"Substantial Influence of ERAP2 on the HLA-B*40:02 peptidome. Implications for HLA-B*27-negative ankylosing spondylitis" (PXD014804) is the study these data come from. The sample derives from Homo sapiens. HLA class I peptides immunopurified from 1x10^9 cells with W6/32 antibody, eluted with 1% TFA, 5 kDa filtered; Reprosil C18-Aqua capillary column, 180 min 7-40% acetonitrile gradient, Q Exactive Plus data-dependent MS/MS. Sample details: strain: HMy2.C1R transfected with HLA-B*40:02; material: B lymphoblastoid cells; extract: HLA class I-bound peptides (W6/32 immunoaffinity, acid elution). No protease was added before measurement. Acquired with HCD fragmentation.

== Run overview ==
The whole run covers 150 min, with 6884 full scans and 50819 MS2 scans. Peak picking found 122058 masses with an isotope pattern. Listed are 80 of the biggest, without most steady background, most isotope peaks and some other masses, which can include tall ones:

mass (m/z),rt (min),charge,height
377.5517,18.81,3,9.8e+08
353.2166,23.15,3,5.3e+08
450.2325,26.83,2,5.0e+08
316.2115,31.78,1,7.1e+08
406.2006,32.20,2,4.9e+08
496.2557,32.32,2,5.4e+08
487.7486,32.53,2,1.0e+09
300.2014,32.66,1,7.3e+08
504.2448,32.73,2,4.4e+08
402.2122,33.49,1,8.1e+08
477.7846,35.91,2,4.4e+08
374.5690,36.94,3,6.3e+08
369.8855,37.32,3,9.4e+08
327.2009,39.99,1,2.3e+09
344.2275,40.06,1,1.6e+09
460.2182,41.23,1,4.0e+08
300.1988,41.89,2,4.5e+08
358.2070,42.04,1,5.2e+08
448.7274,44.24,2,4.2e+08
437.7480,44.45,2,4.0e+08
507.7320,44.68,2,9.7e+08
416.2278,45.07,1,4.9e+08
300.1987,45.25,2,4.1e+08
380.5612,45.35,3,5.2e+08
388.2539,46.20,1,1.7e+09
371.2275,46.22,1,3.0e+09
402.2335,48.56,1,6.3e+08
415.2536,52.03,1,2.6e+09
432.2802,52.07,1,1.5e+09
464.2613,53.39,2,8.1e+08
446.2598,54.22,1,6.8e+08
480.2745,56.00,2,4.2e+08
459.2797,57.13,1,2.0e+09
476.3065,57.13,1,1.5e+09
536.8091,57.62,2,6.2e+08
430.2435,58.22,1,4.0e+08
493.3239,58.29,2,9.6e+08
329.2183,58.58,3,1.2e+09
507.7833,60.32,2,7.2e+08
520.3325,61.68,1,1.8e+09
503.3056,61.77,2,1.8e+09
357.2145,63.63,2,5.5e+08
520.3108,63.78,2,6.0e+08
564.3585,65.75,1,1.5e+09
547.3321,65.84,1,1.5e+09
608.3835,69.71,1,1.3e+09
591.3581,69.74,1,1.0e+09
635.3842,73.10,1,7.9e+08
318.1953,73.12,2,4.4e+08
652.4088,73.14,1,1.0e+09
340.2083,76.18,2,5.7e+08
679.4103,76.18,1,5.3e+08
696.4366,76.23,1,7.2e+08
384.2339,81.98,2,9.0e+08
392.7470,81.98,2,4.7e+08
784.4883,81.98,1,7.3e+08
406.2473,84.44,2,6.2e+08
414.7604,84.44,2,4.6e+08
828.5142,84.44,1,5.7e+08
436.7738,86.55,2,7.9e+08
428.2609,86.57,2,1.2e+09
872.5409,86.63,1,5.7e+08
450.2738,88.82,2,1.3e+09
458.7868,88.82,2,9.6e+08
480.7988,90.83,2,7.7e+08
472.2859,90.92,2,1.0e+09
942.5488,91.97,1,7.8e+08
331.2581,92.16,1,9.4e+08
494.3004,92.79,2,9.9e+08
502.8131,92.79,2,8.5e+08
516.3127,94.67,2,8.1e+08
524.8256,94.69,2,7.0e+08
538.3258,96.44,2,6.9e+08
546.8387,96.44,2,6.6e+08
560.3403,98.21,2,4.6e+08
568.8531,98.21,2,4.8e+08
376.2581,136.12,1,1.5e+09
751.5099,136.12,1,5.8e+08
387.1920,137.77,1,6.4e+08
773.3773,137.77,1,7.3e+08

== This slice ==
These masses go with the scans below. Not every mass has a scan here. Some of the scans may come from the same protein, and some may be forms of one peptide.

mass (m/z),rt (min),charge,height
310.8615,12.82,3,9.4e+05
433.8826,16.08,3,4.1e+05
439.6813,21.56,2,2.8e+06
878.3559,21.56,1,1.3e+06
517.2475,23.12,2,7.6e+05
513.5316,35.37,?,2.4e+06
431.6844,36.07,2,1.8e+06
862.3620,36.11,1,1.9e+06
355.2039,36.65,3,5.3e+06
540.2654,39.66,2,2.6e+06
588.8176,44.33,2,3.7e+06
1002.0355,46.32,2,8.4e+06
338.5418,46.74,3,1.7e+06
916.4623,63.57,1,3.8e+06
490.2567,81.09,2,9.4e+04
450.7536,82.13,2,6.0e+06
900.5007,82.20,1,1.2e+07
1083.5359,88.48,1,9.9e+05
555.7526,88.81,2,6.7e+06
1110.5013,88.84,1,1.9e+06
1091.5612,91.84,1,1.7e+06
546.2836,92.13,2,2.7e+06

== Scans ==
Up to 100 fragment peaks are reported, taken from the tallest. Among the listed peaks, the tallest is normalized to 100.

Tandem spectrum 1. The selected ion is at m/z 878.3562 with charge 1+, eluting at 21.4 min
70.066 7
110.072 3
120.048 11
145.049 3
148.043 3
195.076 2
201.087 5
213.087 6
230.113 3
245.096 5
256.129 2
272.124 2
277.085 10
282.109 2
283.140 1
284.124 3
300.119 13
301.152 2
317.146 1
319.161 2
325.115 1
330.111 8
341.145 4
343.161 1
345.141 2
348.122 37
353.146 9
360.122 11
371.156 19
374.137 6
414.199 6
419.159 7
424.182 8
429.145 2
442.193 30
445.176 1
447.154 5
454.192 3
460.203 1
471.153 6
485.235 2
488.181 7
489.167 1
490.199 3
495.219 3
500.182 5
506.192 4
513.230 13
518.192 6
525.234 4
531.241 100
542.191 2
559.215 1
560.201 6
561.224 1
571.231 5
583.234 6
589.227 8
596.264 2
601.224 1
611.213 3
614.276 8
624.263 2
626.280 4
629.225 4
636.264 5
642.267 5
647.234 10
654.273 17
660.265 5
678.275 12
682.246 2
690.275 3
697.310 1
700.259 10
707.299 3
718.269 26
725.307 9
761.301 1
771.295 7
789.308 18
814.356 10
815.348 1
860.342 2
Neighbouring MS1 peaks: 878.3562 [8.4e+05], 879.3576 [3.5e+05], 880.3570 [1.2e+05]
Interpretation: AEM[Oxidation]PDSAAA - firm
Identified fragments: imm. P 70.066; b2 201.087; int. PD 213.087; int. SAA 230.113; int. M[Oxidation]P 245.096; int. EM[Oxidation] 277.085; int. PDS-H2O 282.109; b3-CH4SO 284.124; int. PDS 300.119; y4-H2O 301.152; y4 319.161; int. DSAA 345.141; b3 348.122; int. M[Oxidation]PD 360.122; int. PDSA 371.156; int. EM[Oxidation]P 374.137; int. PDSAA 442.193; b4 445.176; int. M[Oxidation]PDS 447.154; int. EM[Oxidation]PD 489.167; y6-H2O 513.230; y6 531.241; b5-H2O 542.191; b5 560.201; b6-CH4SO 583.234; y7-CH4SO 614.276; b6-H2O 629.225; b6 647.234; b7-CH4SO 654.273; y7-H2O 660.265; y7 678.275; a7 690.275; b7-H2O 700.259; b7 718.269; b8-CH4SO 725.307; b8-H2O 771.295; b8 789.308; parent-CH4SO 814.356; parent-H2O 860.342

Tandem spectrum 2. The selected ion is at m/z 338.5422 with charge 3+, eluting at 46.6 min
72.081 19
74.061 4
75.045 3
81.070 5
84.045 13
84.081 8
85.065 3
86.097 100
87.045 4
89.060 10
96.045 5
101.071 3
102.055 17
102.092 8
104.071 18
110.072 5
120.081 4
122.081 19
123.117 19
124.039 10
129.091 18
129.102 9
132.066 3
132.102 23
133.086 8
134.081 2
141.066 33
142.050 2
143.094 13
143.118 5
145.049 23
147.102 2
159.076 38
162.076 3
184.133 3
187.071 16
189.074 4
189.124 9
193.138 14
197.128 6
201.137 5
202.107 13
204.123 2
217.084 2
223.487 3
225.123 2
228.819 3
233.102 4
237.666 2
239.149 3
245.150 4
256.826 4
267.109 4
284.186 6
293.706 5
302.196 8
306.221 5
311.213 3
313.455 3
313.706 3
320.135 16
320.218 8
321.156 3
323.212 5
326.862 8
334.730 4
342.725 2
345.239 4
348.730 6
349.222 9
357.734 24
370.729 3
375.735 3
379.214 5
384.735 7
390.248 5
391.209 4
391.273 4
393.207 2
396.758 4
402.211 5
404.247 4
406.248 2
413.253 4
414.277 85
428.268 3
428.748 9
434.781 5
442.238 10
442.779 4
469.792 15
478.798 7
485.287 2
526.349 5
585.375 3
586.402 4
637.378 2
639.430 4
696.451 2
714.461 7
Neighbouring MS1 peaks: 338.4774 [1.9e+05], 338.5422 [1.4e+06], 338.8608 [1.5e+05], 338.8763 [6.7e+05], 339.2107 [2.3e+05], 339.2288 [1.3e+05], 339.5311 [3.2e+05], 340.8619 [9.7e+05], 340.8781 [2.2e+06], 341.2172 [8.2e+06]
Interpretation: GELQRKIGL - firm
Identified fragments: imm. E-H2O 84.045; imm. K-NH3 84.081; imm. L/I 86.097; imm. Q 101.071; imm. E 102.055; y1 132.102; a2 159.076; b2 187.071; y2 189.124; y5²⁺ 293.706; y6-NH3²⁺ 349.222; y6²⁺ 357.734; b7-H2O²⁺ 404.247; b7²⁺ 413.253; y7²⁺ 414.277; y8-H2O²⁺ 469.792; y8²⁺ 478.798; int. LQRK 526.349; y5 586.402; y6 714.461

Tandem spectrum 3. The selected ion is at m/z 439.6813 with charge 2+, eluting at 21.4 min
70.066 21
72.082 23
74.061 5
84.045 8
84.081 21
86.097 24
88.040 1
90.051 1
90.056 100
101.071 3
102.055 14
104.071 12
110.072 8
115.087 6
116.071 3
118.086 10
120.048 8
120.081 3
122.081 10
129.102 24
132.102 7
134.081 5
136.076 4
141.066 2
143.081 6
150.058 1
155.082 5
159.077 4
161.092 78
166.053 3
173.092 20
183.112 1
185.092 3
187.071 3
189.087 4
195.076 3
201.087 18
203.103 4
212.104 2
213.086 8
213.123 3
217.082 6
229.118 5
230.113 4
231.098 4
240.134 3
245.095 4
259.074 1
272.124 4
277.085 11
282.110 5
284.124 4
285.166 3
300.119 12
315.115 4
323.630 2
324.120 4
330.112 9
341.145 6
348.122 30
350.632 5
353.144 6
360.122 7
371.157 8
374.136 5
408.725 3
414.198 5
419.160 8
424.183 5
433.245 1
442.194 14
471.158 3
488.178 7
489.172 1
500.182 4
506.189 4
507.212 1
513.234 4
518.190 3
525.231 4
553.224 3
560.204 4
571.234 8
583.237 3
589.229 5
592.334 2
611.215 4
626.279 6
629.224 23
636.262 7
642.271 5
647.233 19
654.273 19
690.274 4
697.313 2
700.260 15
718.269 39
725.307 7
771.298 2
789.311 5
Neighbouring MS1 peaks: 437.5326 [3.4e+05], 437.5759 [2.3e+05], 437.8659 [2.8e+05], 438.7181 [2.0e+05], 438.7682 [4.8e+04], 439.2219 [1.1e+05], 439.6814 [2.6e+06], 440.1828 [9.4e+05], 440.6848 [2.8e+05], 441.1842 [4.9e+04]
Same neutral mass as scan 1, in a different charge state and at about the same time. Recurring here: that scan's b2, b3, b5, b6, b7 and b8.
Interpretation: AEM[Oxidation]PDSAAA - firm
Identified fragments: imm. P 70.066; imm. E-H2O 84.045; imm. D 88.040; y1 90.056; imm. E 102.055; int. SA-H2O 141.066; y2-H2O 143.081; int. SA 159.077; y2 161.092; a2 173.092; int. PD-CO 185.092; b2 201.087; int. SAA-H2O 212.104; int. PD 213.086; int. SAA 230.113; int. M[Oxidation]P 245.095; int. EM[Oxidation]-H2O 259.074; int. EM[Oxidation] 277.085; int. PDS-H2O 282.110; b3-CH4SO 284.124; int. PDS 300.119; b3-H2O 330.112; b3 348.122; int. M[Oxidation]PD 360.122; int. PDSA 371.157; int. EM[Oxidation]P 374.136; int. PDSAA 442.194; y6-H2O 513.234; b5 560.204; b6-CH4SO 583.237; b6-H2O 629.224; b6 647.233; b7-CH4SO 654.273; a7 690.274; b7-H2O 700.260; b7 718.269; b8-CH4SO 725.307; b8-H2O 771.298; b8 789.311

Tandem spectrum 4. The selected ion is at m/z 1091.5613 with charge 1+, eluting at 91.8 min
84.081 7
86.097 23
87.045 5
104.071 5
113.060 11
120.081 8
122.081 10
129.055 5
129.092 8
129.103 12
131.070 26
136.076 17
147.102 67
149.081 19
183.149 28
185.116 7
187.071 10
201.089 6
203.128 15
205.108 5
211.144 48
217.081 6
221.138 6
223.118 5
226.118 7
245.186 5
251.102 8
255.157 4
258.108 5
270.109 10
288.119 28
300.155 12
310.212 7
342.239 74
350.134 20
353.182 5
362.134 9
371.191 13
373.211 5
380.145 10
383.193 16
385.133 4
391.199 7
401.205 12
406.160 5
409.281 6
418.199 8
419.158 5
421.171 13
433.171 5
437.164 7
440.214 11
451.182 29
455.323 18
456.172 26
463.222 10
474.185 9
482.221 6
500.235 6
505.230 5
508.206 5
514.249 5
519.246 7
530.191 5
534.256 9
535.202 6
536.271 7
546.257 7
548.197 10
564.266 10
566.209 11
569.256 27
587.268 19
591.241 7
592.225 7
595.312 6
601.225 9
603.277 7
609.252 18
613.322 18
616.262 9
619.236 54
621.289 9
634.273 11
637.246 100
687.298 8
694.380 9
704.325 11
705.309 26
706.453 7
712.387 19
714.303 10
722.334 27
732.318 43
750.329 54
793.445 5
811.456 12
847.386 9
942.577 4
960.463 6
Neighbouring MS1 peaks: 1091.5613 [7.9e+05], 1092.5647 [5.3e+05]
Interpretation: GEYSEAIPIL - firm
Identified fragments: imm. L/I 86.097; imm. Y 136.076; b2 187.071; y2 245.186; int. SEA-H2O 270.109; int. SEA 288.119; y3 342.239; b3 350.134; int. EYS-H2O 362.134; int. EYS 380.145; int. SEAI 401.205; b4 437.164; int. YSEA 451.182; y4 455.323; b5-H2O 548.197; b5 566.209; a6 609.252; b6-H2O 619.236; b6 637.246; a7 722.334; b7-H2O 732.318; b7 750.329; b8 847.386; b9 960.463

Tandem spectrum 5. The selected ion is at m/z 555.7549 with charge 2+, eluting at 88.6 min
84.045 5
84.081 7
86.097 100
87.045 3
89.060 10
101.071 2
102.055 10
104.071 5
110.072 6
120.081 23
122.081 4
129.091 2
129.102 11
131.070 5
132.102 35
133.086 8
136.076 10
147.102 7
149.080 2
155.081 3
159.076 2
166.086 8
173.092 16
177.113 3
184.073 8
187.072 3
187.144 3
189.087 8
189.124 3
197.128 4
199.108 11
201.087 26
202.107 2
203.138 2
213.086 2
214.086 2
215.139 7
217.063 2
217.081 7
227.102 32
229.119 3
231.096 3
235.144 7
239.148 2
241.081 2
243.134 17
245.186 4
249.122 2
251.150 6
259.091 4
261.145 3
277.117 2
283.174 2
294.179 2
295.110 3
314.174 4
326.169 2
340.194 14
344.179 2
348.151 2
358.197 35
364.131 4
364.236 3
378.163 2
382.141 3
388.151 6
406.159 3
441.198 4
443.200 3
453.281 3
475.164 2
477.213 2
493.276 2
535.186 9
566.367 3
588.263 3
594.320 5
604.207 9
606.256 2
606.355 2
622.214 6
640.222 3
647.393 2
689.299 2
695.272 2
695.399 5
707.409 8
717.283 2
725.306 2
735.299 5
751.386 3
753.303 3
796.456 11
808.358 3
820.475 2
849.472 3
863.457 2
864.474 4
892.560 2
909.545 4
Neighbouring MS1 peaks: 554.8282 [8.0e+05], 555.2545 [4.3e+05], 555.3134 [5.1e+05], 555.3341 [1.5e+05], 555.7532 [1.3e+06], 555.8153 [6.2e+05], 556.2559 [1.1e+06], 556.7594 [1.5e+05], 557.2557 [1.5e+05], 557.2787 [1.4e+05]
Interpretation: EEFM[Oxidation]SLPEL - firm
Identified fragments: imm. E-H2O 84.045; imm. L/I 86.097; a1 102.055; imm. F 120.081; y1 132.102; a2 231.096; b2-H2O 241.081; y2-H2O 243.134; b2 259.091; y2 261.145; y3 358.197; int. FM[Oxidation]S-H2O 364.131; a3 378.163; int. FM[Oxidation]S 382.141; b3-H2O 388.151; b3 406.159; b4-H2O 535.186; b5-H2O 622.214; b5 640.222; b6-H2O 735.299; b6 753.303

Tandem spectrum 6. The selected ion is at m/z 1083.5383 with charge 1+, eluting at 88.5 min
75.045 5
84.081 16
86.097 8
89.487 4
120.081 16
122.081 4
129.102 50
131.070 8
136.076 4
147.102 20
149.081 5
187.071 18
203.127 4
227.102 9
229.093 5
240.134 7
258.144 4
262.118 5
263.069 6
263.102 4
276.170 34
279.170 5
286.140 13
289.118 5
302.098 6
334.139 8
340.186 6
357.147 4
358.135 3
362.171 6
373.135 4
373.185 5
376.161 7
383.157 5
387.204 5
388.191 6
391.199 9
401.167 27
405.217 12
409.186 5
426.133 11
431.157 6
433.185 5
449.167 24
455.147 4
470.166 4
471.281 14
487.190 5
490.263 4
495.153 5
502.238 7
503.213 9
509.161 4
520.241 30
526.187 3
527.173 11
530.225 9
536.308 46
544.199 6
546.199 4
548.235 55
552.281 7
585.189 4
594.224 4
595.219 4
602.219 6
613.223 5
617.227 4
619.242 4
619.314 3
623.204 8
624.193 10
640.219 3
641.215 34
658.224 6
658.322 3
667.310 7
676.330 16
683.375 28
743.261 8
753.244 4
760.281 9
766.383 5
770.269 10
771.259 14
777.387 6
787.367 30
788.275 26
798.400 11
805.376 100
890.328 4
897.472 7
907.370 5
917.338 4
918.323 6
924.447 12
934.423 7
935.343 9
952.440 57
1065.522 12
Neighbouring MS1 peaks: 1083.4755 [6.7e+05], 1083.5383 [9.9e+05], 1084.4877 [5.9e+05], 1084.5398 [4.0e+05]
Interpretation: GEVDFKEFI - firm
Identified fragments: imm. K-NH3 84.081; imm. L/I 86.097; imm. F 120.081; b2 187.071; a3 258.144; int. DF 263.102; int. FK 276.170; y2 279.170; b3 286.140; int. VDF 362.171; b4-H2O 383.157; int. DFK 391.199; b4 401.167; int. VDFK 490.263; a5 520.241; b5-H2O 530.225; y4 536.308; b5 548.235; int. FKEF 552.281; b6-H2O 658.322; b6 676.330; y5 683.375; b7-H2O 787.367; y6 798.400; b7 805.376; y7 897.472; a8 924.447; b8-H2O 934.423; b8 952.440; parent-H2O 1065.522

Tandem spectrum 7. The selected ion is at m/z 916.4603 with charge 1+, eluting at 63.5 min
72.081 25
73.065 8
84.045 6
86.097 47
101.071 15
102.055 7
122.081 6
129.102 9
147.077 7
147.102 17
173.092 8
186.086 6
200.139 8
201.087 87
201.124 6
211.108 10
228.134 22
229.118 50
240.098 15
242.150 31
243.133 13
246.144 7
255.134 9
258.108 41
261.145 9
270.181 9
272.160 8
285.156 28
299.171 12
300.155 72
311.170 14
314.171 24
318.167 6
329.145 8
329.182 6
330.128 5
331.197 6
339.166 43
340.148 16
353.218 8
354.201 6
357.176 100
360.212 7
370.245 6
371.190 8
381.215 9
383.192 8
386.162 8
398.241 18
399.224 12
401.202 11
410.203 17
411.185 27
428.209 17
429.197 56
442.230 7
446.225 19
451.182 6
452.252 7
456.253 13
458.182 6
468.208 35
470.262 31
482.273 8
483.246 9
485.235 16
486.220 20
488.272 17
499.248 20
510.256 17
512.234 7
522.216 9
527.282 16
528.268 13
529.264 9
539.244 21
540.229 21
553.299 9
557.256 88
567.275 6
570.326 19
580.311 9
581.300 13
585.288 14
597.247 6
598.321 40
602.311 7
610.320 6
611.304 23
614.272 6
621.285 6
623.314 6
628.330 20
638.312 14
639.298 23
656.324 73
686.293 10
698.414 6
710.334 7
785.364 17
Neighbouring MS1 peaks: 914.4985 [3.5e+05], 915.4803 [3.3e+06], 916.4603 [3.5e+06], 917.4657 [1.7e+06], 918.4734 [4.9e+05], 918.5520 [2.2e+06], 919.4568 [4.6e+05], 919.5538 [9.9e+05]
Interpretation: AEVEQVEL - firm
Identified fragments: imm. V 72.081; imm. E-H2O 84.045; imm. L/I 86.097; imm. Q 101.071; imm. E 102.055; a2 173.092; b2 201.087; y2-H2O 243.133; y2 261.145; a3 272.160; b3 300.155; int. VEQ-H2O 339.166; int. VEQ 357.176; y3 360.212; a4 401.202; b4-H2O 411.185; b4 429.197; y4-H2O 470.262; int. EVEQ 486.220; y4 488.272; a5 529.264; b5-H2O 539.244; b5-NH3 540.229; b5 557.256; a6 628.330; b6-H2O 638.312; b6-NH3 639.298; b6 656.324; b7 785.364
Probably mixed in: AEIQGVIDA [z=1] - b3 314.171; y3 318.167; b4 442.230; b5 499.248; b6 598.321; y6 602.311

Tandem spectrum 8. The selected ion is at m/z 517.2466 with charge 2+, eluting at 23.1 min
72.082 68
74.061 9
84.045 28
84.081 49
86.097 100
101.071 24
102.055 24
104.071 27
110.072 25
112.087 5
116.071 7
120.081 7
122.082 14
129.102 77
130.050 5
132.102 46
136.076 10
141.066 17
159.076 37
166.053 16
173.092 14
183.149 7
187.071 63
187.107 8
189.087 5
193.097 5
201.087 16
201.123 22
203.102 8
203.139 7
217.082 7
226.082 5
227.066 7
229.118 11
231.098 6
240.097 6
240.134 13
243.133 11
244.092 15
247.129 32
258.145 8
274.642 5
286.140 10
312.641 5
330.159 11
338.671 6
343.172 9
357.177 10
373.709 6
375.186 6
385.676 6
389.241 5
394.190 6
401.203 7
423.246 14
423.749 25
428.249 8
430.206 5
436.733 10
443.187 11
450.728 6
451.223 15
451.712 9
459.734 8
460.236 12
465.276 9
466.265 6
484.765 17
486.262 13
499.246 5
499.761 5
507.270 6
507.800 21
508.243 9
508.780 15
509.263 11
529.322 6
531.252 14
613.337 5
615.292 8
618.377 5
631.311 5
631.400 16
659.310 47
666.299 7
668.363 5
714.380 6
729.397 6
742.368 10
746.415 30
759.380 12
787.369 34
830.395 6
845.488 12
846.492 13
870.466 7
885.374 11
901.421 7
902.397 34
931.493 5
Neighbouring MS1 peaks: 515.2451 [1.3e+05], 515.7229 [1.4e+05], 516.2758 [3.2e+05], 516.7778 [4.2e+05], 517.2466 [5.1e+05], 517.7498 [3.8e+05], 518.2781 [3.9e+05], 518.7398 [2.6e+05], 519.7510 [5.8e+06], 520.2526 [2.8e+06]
Interpretation: GERSTQQDI - firm
Identified fragments: imm. T 74.061; imm. E-H2O 84.045; imm. L/I 86.097; imm. Q 101.071; imm. E 102.055; imm. R-NH3 112.087; y1 132.102; a2 159.076; b2 187.071; y2-H2O 229.118; y2 247.129; b6²⁺ 330.159; b3 343.172; y3-H2O 357.177; y3 375.186; b7-NH3²⁺ 385.676; b7²⁺ 394.190; b4 430.206; b8-NH3²⁺ 443.187; parent-H2O²⁺ 508.243; b5 531.252; b6 659.310; a7 759.380; b7 787.369; y7-NH3 830.395; b8-NH3 885.374; b8 902.397

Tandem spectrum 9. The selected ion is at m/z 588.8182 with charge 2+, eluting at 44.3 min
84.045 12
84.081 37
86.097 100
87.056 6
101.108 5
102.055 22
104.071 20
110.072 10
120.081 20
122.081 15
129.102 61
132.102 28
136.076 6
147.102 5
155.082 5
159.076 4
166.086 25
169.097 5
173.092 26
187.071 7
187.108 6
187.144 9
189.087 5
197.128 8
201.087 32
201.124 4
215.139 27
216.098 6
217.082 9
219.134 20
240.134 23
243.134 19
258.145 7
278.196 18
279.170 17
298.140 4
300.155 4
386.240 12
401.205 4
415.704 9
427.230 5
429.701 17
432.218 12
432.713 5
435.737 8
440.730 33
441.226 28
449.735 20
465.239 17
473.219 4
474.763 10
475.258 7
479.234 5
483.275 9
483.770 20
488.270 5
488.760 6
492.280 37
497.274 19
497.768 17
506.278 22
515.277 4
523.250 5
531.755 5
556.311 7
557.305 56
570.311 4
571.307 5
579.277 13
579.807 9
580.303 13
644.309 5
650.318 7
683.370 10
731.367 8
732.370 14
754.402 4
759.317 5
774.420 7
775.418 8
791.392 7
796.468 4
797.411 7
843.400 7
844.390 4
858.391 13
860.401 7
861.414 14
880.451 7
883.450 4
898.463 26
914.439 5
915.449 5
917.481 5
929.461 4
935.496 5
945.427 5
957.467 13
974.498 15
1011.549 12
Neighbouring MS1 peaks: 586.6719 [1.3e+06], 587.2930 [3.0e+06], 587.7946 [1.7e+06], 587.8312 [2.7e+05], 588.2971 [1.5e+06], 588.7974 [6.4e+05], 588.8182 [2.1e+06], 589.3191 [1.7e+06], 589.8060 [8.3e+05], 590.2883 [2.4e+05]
Interpretation: KEKPAENTLF - firm
Identified fragments: imm. E-H2O 84.045; imm. K-NH3 84.081; imm. L/I 86.097; imm. N 87.056; a1 101.108; imm. E 102.055; imm. F 120.081; y1 166.086; b2-H2O 240.134; b2 258.145; y2 279.170; int. PAE 298.140; b3 386.240; b8-H2O²⁺ 440.730; b8-NH3²⁺ 441.226; b8²⁺ 449.735; b9-H2O²⁺ 497.274; b9-NH3²⁺ 497.768; b9²⁺ 506.278; parent-H2O²⁺ 579.807; parent-NH3²⁺ 580.303; b6 683.370; y7 791.392; b7 797.411; b8-H2O 880.451; b8 898.463; b9 1011.549

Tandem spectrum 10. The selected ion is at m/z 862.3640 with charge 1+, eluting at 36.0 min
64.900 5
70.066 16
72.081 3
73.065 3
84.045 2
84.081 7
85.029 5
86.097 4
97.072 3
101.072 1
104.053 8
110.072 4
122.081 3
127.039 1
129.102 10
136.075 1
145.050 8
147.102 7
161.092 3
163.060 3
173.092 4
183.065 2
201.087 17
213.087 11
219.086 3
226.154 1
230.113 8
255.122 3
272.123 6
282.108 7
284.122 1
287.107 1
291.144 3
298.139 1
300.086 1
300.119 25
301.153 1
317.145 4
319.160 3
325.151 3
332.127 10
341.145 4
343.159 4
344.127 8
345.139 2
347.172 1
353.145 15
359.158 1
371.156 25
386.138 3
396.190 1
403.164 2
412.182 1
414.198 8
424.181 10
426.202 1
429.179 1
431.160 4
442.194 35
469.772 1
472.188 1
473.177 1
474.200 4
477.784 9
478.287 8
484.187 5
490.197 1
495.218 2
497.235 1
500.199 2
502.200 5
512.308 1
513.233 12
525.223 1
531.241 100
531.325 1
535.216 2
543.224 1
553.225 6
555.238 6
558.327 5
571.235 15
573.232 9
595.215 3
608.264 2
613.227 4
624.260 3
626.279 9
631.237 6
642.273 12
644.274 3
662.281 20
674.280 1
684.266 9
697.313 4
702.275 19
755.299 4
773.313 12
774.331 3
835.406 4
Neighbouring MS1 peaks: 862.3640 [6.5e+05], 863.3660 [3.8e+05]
Against scan 3, the neutral mass is about 15.99 Da lighter. Recurring here: that scan's b2 and y2. Shifted by that mass: scan 3's b3 to 332.127, b6 to 631.237, b7 to 702.275, b8 to 773.313.
Interpretation: AEMPDSAAA - firm
Identified fragments: imm. P 70.066; imm. E-H2O 84.045; imm. M 104.053; y2 161.092; a2 173.092; b2 201.087; int. SAA 230.113; int. PDS-H2O 282.108; int. PDS 300.119; y4-H2O 301.153; y4 319.160; b3 332.127; int. MPD 344.127; int. DSAA 345.139; int. PDSA 371.156; b4 429.179; int. MPDS 431.160; int. PDSAA 442.194; y6-H2O 513.233; y6 531.241; b6-H2O 613.227; b6 631.237; y7-H2O 644.274; y7 662.281; a7 674.280; b7-H2O 684.266; b7 702.275; b8-H2O 755.299; b8 773.313

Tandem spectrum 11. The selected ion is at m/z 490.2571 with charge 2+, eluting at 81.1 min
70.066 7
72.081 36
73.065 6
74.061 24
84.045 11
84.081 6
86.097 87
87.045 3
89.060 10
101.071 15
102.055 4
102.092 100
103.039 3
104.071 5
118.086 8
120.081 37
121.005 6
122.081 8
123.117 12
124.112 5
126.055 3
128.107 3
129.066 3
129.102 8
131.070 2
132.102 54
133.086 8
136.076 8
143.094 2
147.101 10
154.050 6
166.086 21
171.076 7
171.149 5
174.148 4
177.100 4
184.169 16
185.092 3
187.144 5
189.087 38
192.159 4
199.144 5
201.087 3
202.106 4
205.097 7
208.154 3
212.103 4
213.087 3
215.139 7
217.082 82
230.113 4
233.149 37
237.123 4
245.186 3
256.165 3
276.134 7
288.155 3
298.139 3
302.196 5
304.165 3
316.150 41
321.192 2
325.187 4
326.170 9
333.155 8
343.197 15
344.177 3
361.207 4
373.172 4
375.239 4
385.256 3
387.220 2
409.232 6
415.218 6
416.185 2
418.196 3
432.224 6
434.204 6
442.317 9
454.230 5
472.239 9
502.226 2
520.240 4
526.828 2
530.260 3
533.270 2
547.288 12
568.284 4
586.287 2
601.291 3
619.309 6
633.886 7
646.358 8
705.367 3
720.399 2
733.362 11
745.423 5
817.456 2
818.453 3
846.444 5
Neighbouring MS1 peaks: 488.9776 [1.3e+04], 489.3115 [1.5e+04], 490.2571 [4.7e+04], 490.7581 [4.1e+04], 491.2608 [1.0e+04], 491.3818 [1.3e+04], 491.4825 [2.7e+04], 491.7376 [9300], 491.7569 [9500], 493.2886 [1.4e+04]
Interpretation: SEVVGFQTL - firm
Identified fragments: imm. V 72.081; imm. T 74.061; imm. E-H2O 84.045; imm. L/I 86.097; imm. Q 101.071; imm. E 102.055; imm. F 120.081; y1 132.102; int. VV-CO 171.149; int. GF-CO 177.100; a2 189.087; int. VV 199.144; int. GF 205.097; int. QT-H2O 212.103; y2-H2O 215.139; b2 217.082; int. QT 230.113; y2 233.149; int. VVG 256.165; int. FQ 276.134; a3 288.155; b3-H2O 298.139; int. VGF 304.165; b3 316.150; int. GFQ 333.155; y3-H2O 343.197; y3-NH3 344.177; y3 361.207; a4 387.220; b4 415.218; int. VGFQ 432.224; int. GFQT 434.204; b5-H2O 454.230; b5 472.239; y5-H2O 547.288; b6-H2O 601.291; b6 619.309; y6-H2O 646.358; y7-H2O 745.423

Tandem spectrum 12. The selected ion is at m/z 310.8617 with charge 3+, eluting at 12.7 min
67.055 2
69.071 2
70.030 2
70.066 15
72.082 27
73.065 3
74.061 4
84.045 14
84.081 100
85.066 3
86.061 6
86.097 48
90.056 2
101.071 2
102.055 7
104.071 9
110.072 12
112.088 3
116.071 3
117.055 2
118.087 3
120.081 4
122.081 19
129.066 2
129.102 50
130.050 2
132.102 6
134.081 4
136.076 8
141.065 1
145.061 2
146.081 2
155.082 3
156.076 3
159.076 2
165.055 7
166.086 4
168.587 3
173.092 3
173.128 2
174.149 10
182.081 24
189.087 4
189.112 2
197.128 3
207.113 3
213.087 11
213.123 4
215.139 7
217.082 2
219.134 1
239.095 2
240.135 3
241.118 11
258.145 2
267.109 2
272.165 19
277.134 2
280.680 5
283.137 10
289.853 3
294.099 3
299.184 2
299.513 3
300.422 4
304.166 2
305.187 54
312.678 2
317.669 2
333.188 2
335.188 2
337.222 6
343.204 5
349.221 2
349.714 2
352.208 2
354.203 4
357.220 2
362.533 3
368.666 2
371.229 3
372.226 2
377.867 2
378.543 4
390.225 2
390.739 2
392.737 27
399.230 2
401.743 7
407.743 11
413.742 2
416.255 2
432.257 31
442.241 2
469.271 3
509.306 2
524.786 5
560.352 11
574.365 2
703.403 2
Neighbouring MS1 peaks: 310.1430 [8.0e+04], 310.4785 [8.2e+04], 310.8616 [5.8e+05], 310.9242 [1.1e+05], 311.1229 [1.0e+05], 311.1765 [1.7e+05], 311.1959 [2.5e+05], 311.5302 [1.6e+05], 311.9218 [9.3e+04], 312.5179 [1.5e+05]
Interpretation: KEIKGRTV - firm
Identified fragments: imm. V 72.082; imm. T 74.061; imm. E-H2O 84.045; imm. K-NH3 84.081; imm. L/I 86.097; imm. E 102.055; imm. R-NH3 112.088; y1 118.087; y2 219.134; b2-H2O 240.135; b2-NH3 241.118; b2 258.145; y5-NH3²⁺ 272.165; y5²⁺ 280.680; parent-NH3³⁺ 305.187; y6²⁺ 337.222; b3-NH3 354.203; b3 371.229; y7-H2O²⁺ 392.737; y7²⁺ 401.743; y4 432.257; y5 560.352

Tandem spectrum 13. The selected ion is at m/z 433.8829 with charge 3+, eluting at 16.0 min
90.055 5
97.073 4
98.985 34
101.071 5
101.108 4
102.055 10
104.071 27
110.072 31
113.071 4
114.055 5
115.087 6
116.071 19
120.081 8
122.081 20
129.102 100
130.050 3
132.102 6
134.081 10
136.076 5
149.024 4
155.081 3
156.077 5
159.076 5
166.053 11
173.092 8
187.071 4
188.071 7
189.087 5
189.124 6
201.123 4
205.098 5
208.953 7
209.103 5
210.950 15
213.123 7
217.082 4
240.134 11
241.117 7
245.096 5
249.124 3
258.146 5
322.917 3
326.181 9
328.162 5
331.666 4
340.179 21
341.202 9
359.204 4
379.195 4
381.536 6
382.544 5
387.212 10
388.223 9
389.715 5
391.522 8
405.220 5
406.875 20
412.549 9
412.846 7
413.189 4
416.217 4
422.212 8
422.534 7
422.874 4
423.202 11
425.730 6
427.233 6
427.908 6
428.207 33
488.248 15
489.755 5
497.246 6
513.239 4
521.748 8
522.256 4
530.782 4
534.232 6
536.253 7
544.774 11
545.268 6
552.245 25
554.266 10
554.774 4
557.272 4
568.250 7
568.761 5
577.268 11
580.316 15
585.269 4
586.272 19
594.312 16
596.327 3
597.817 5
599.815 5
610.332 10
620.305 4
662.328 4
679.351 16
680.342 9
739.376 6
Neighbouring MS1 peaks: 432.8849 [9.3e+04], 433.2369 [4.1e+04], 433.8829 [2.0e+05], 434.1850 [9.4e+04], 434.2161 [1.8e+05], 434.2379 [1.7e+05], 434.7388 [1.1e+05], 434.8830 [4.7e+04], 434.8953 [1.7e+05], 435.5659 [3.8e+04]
Interpretation: KEFNTKETRM[Oxidation] - firm
Identified fragments: a1 101.108; imm. E 102.055; imm. F 120.081; y1 166.053; b2-H2O 240.134; b2-NH3 241.117; b2 258.146; y5-H2O²⁺ 331.666; y3-CH4SO 359.204; b3 405.220; parent-CH4SO³⁺ 412.549; y3 423.202; parent-NH3³⁺ 428.207; y4-CH4SO 488.248; b8²⁺ 489.755; y8-NH3²⁺ 513.239; y8²⁺ 521.748; y4-H2O 534.232; y4 552.245; y9-H2O²⁺ 577.268; y9²⁺ 586.272; b5 620.305; y5-H2O 662.328; y5 680.342

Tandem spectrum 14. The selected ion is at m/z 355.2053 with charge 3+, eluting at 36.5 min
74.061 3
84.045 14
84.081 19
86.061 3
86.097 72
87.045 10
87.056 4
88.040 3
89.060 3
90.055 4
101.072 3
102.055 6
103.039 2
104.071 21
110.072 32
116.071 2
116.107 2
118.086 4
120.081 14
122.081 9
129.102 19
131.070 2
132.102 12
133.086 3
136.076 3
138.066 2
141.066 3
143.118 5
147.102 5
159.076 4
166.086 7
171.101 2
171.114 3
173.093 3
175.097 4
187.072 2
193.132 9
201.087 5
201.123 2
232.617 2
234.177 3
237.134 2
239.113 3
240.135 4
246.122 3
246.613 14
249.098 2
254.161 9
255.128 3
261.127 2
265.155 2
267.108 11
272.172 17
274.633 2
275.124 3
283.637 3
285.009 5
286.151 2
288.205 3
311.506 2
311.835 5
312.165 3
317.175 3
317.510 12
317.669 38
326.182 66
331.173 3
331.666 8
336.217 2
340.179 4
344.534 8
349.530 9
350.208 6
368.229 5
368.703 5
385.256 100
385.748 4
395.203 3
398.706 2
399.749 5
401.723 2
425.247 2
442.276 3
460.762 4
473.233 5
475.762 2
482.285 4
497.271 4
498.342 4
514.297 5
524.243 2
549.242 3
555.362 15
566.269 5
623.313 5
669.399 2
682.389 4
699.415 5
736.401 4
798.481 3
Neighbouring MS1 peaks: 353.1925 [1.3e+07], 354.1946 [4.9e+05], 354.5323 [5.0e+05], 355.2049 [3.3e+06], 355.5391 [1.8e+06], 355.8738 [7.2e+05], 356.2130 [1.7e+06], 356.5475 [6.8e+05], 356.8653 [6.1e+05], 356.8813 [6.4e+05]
Interpretation: HEKNGLPRL - firm
Identified fragments: imm. E-H2O 84.045; imm. K-NH3 84.081; imm. L/I 86.097; imm. N 87.056; imm. E 102.055; imm. H 110.072; y1 132.102; int. GL-CO 143.118; int. GL 171.114; y3²⁺ 193.132; a2 239.113; b4-H2O²⁺ 246.122; b4-NH3²⁺ 246.613; b2-H2O 249.098; int. PR 254.161; b4²⁺ 255.128; b2 267.108; b5-H2O²⁺ 274.633; b5-NH3²⁺ 275.124; b5²⁺ 283.637; y2 288.205; b6-H2O²⁺ 331.173; b6-NH3²⁺ 331.666; b6²⁺ 340.179; parent-NH3³⁺ 349.530; y3-NH3 368.229; y3 385.256; b3 395.203; y4 498.342; b5-NH3 549.242; y5 555.362; b5 566.269; y6 669.399

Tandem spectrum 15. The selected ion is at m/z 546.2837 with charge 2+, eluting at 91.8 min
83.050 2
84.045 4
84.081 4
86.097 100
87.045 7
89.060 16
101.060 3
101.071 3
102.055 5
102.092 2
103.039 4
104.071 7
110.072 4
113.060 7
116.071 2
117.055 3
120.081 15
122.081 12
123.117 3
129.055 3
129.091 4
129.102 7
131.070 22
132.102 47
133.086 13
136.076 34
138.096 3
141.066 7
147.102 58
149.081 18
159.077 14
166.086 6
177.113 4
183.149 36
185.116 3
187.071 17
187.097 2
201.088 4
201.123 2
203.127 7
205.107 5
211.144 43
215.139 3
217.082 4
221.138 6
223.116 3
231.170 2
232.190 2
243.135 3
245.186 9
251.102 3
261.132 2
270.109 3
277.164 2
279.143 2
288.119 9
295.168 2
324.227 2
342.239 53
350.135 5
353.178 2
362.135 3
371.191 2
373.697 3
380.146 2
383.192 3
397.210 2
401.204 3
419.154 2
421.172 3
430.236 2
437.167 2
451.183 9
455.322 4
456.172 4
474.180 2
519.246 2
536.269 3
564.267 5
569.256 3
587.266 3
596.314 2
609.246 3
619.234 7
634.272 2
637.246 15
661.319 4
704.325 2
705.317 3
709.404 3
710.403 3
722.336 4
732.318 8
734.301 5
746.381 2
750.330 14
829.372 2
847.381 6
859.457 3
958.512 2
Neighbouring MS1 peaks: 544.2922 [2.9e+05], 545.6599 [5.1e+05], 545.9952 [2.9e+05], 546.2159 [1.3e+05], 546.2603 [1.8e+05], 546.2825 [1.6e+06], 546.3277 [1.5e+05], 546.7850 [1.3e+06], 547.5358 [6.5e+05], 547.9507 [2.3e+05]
Same neutral mass as scan 4, in a different charge state and at about the same time. The peaks in common include that scan's b3, b4, b6, b7, b8, y2, y3 and y4.
Interpretation: GEYSEAIPIL - firm
Identified fragments: imm. E-H2O 84.045; imm. L/I 86.097; imm. E 102.055; y1 132.102; imm. Y 136.076; a2 159.077; int. IP-CO 183.149; b2 187.071; int. EA 201.088; int. IP 211.144; int. SE 217.082; y2 245.186; int. YS 251.102; int. SEA-H2O 270.109; int. SEA 288.119; y3-H2O 324.227; y3 342.239; b3 350.135; int. EYS-H2O 362.135; int. EYS 380.146; int. SEAI 401.204; b4-H2O 419.154; b4 437.167; int. YSEA 451.183; y4 455.322; b6-H2O 619.234; b6 637.246; a7 722.336; b7-H2O 732.318; b7 750.330; b8-H2O 829.372; b8 847.381

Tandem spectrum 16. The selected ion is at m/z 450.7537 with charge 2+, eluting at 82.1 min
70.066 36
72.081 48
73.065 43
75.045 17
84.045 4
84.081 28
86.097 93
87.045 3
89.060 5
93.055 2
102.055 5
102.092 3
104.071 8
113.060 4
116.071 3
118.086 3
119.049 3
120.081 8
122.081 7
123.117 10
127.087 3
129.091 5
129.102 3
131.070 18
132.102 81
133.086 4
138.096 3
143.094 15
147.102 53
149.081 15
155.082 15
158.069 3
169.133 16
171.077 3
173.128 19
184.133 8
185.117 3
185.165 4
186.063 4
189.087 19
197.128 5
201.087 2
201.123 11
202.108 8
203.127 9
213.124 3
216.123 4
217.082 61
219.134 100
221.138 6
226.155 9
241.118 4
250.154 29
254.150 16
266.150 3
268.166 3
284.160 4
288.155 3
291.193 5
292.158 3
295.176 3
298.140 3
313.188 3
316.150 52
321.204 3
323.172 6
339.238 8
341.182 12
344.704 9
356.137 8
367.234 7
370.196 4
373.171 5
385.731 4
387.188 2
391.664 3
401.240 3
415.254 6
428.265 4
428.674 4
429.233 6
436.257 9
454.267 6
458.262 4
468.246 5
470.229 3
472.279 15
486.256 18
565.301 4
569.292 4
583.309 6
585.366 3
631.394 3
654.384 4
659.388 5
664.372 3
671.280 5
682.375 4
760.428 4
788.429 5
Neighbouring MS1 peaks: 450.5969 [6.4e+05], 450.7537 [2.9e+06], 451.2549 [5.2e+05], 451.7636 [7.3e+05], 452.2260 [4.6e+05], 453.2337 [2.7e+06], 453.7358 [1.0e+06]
Interpretation: SEVIGPVSL - firm
Identified fragments: imm. P 70.066; imm. V 72.081; imm. E-H2O 84.045; imm. L/I 86.097; imm. E 102.055; int. GP-CO 127.087; y1 132.102; int. GP 155.082; int. PV-CO 169.133; a2 189.087; int. PV 197.128; y2-H2O 201.123; b2 217.082; y2 219.134; int. GPV 254.150; int. PVS-H2O 266.150; int. IGP 268.166; int. PVS 284.160; a3 288.155; b3-H2O 298.140; b3 316.150; int. GPVS 341.182; int. VIGP 367.234; a4 401.240; y4 415.254; b4 429.233; y5-H2O 454.267; a5 458.262; b5-H2O 468.246; y5 472.279; b5 486.256; b6-H2O 565.301; b6 583.309; y6 585.366; a7 654.384; b7-H2O 664.372; b7 682.375

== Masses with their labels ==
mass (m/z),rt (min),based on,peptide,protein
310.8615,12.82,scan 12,KEIKGRTV,RBM28
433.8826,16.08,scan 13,KEFNTKETRM[Oxidation],ZNF638
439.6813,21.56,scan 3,AEM[Oxidation]PDSAAA,GSDME
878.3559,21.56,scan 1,AEM[Oxidation]PDSAAA,GSDME
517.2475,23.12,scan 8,GERSTQQDI,KIF22
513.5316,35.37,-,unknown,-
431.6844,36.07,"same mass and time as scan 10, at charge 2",AEMPDSAAA,GSDME
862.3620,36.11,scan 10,AEMPDSAAA,GSDME
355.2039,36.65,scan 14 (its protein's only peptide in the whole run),HEKNGLPRL,CHST10 (rests on one peptide)
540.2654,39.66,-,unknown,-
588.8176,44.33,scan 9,KEKPAENTLF,ZNF638
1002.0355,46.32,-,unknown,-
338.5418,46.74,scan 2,GELQRKIGL,C2CD5
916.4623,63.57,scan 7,AEVEQVEL,RBM28
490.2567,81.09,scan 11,SEVVGFQTL,PPP1R15B
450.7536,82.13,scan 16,SEVIGPVSL,ERCC5
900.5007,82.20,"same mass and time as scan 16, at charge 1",SEVIGPVSL,ERCC5
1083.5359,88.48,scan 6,GEVDFKEFI,PPP3R1 (or a close relative)
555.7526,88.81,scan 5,EEFM[Oxidation]SLPEL,PPP3R1 (or a close relative)
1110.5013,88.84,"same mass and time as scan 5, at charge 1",EEFM[Oxidation]SLPEL,PPP3R1 (or a close relative)
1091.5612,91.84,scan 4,GEYSEAIPIL,FKBP8
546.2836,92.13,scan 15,GEYSEAIPIL,FKBP8

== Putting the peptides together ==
- Scans 5 and 6: 2 peptides of Calcineurin subunit B type 1 (PPP3R1, P63098). These scans cover residues 41-49 and 68-76 of its 170 residues. Each could also come from a close relative.
- Scans 7 and 12: 2 peptides of RNA-binding protein 28 (RBM28, Q9NW13). These scans cover residues 177-184 and 654-661 of its 759 residues.
- Scans 9 and 13: 2 peptides of Zinc finger protein 638 (ZNF638, Q14966). These scans cover residues 1313-1322 and 1350-1359 of its 1978 residues.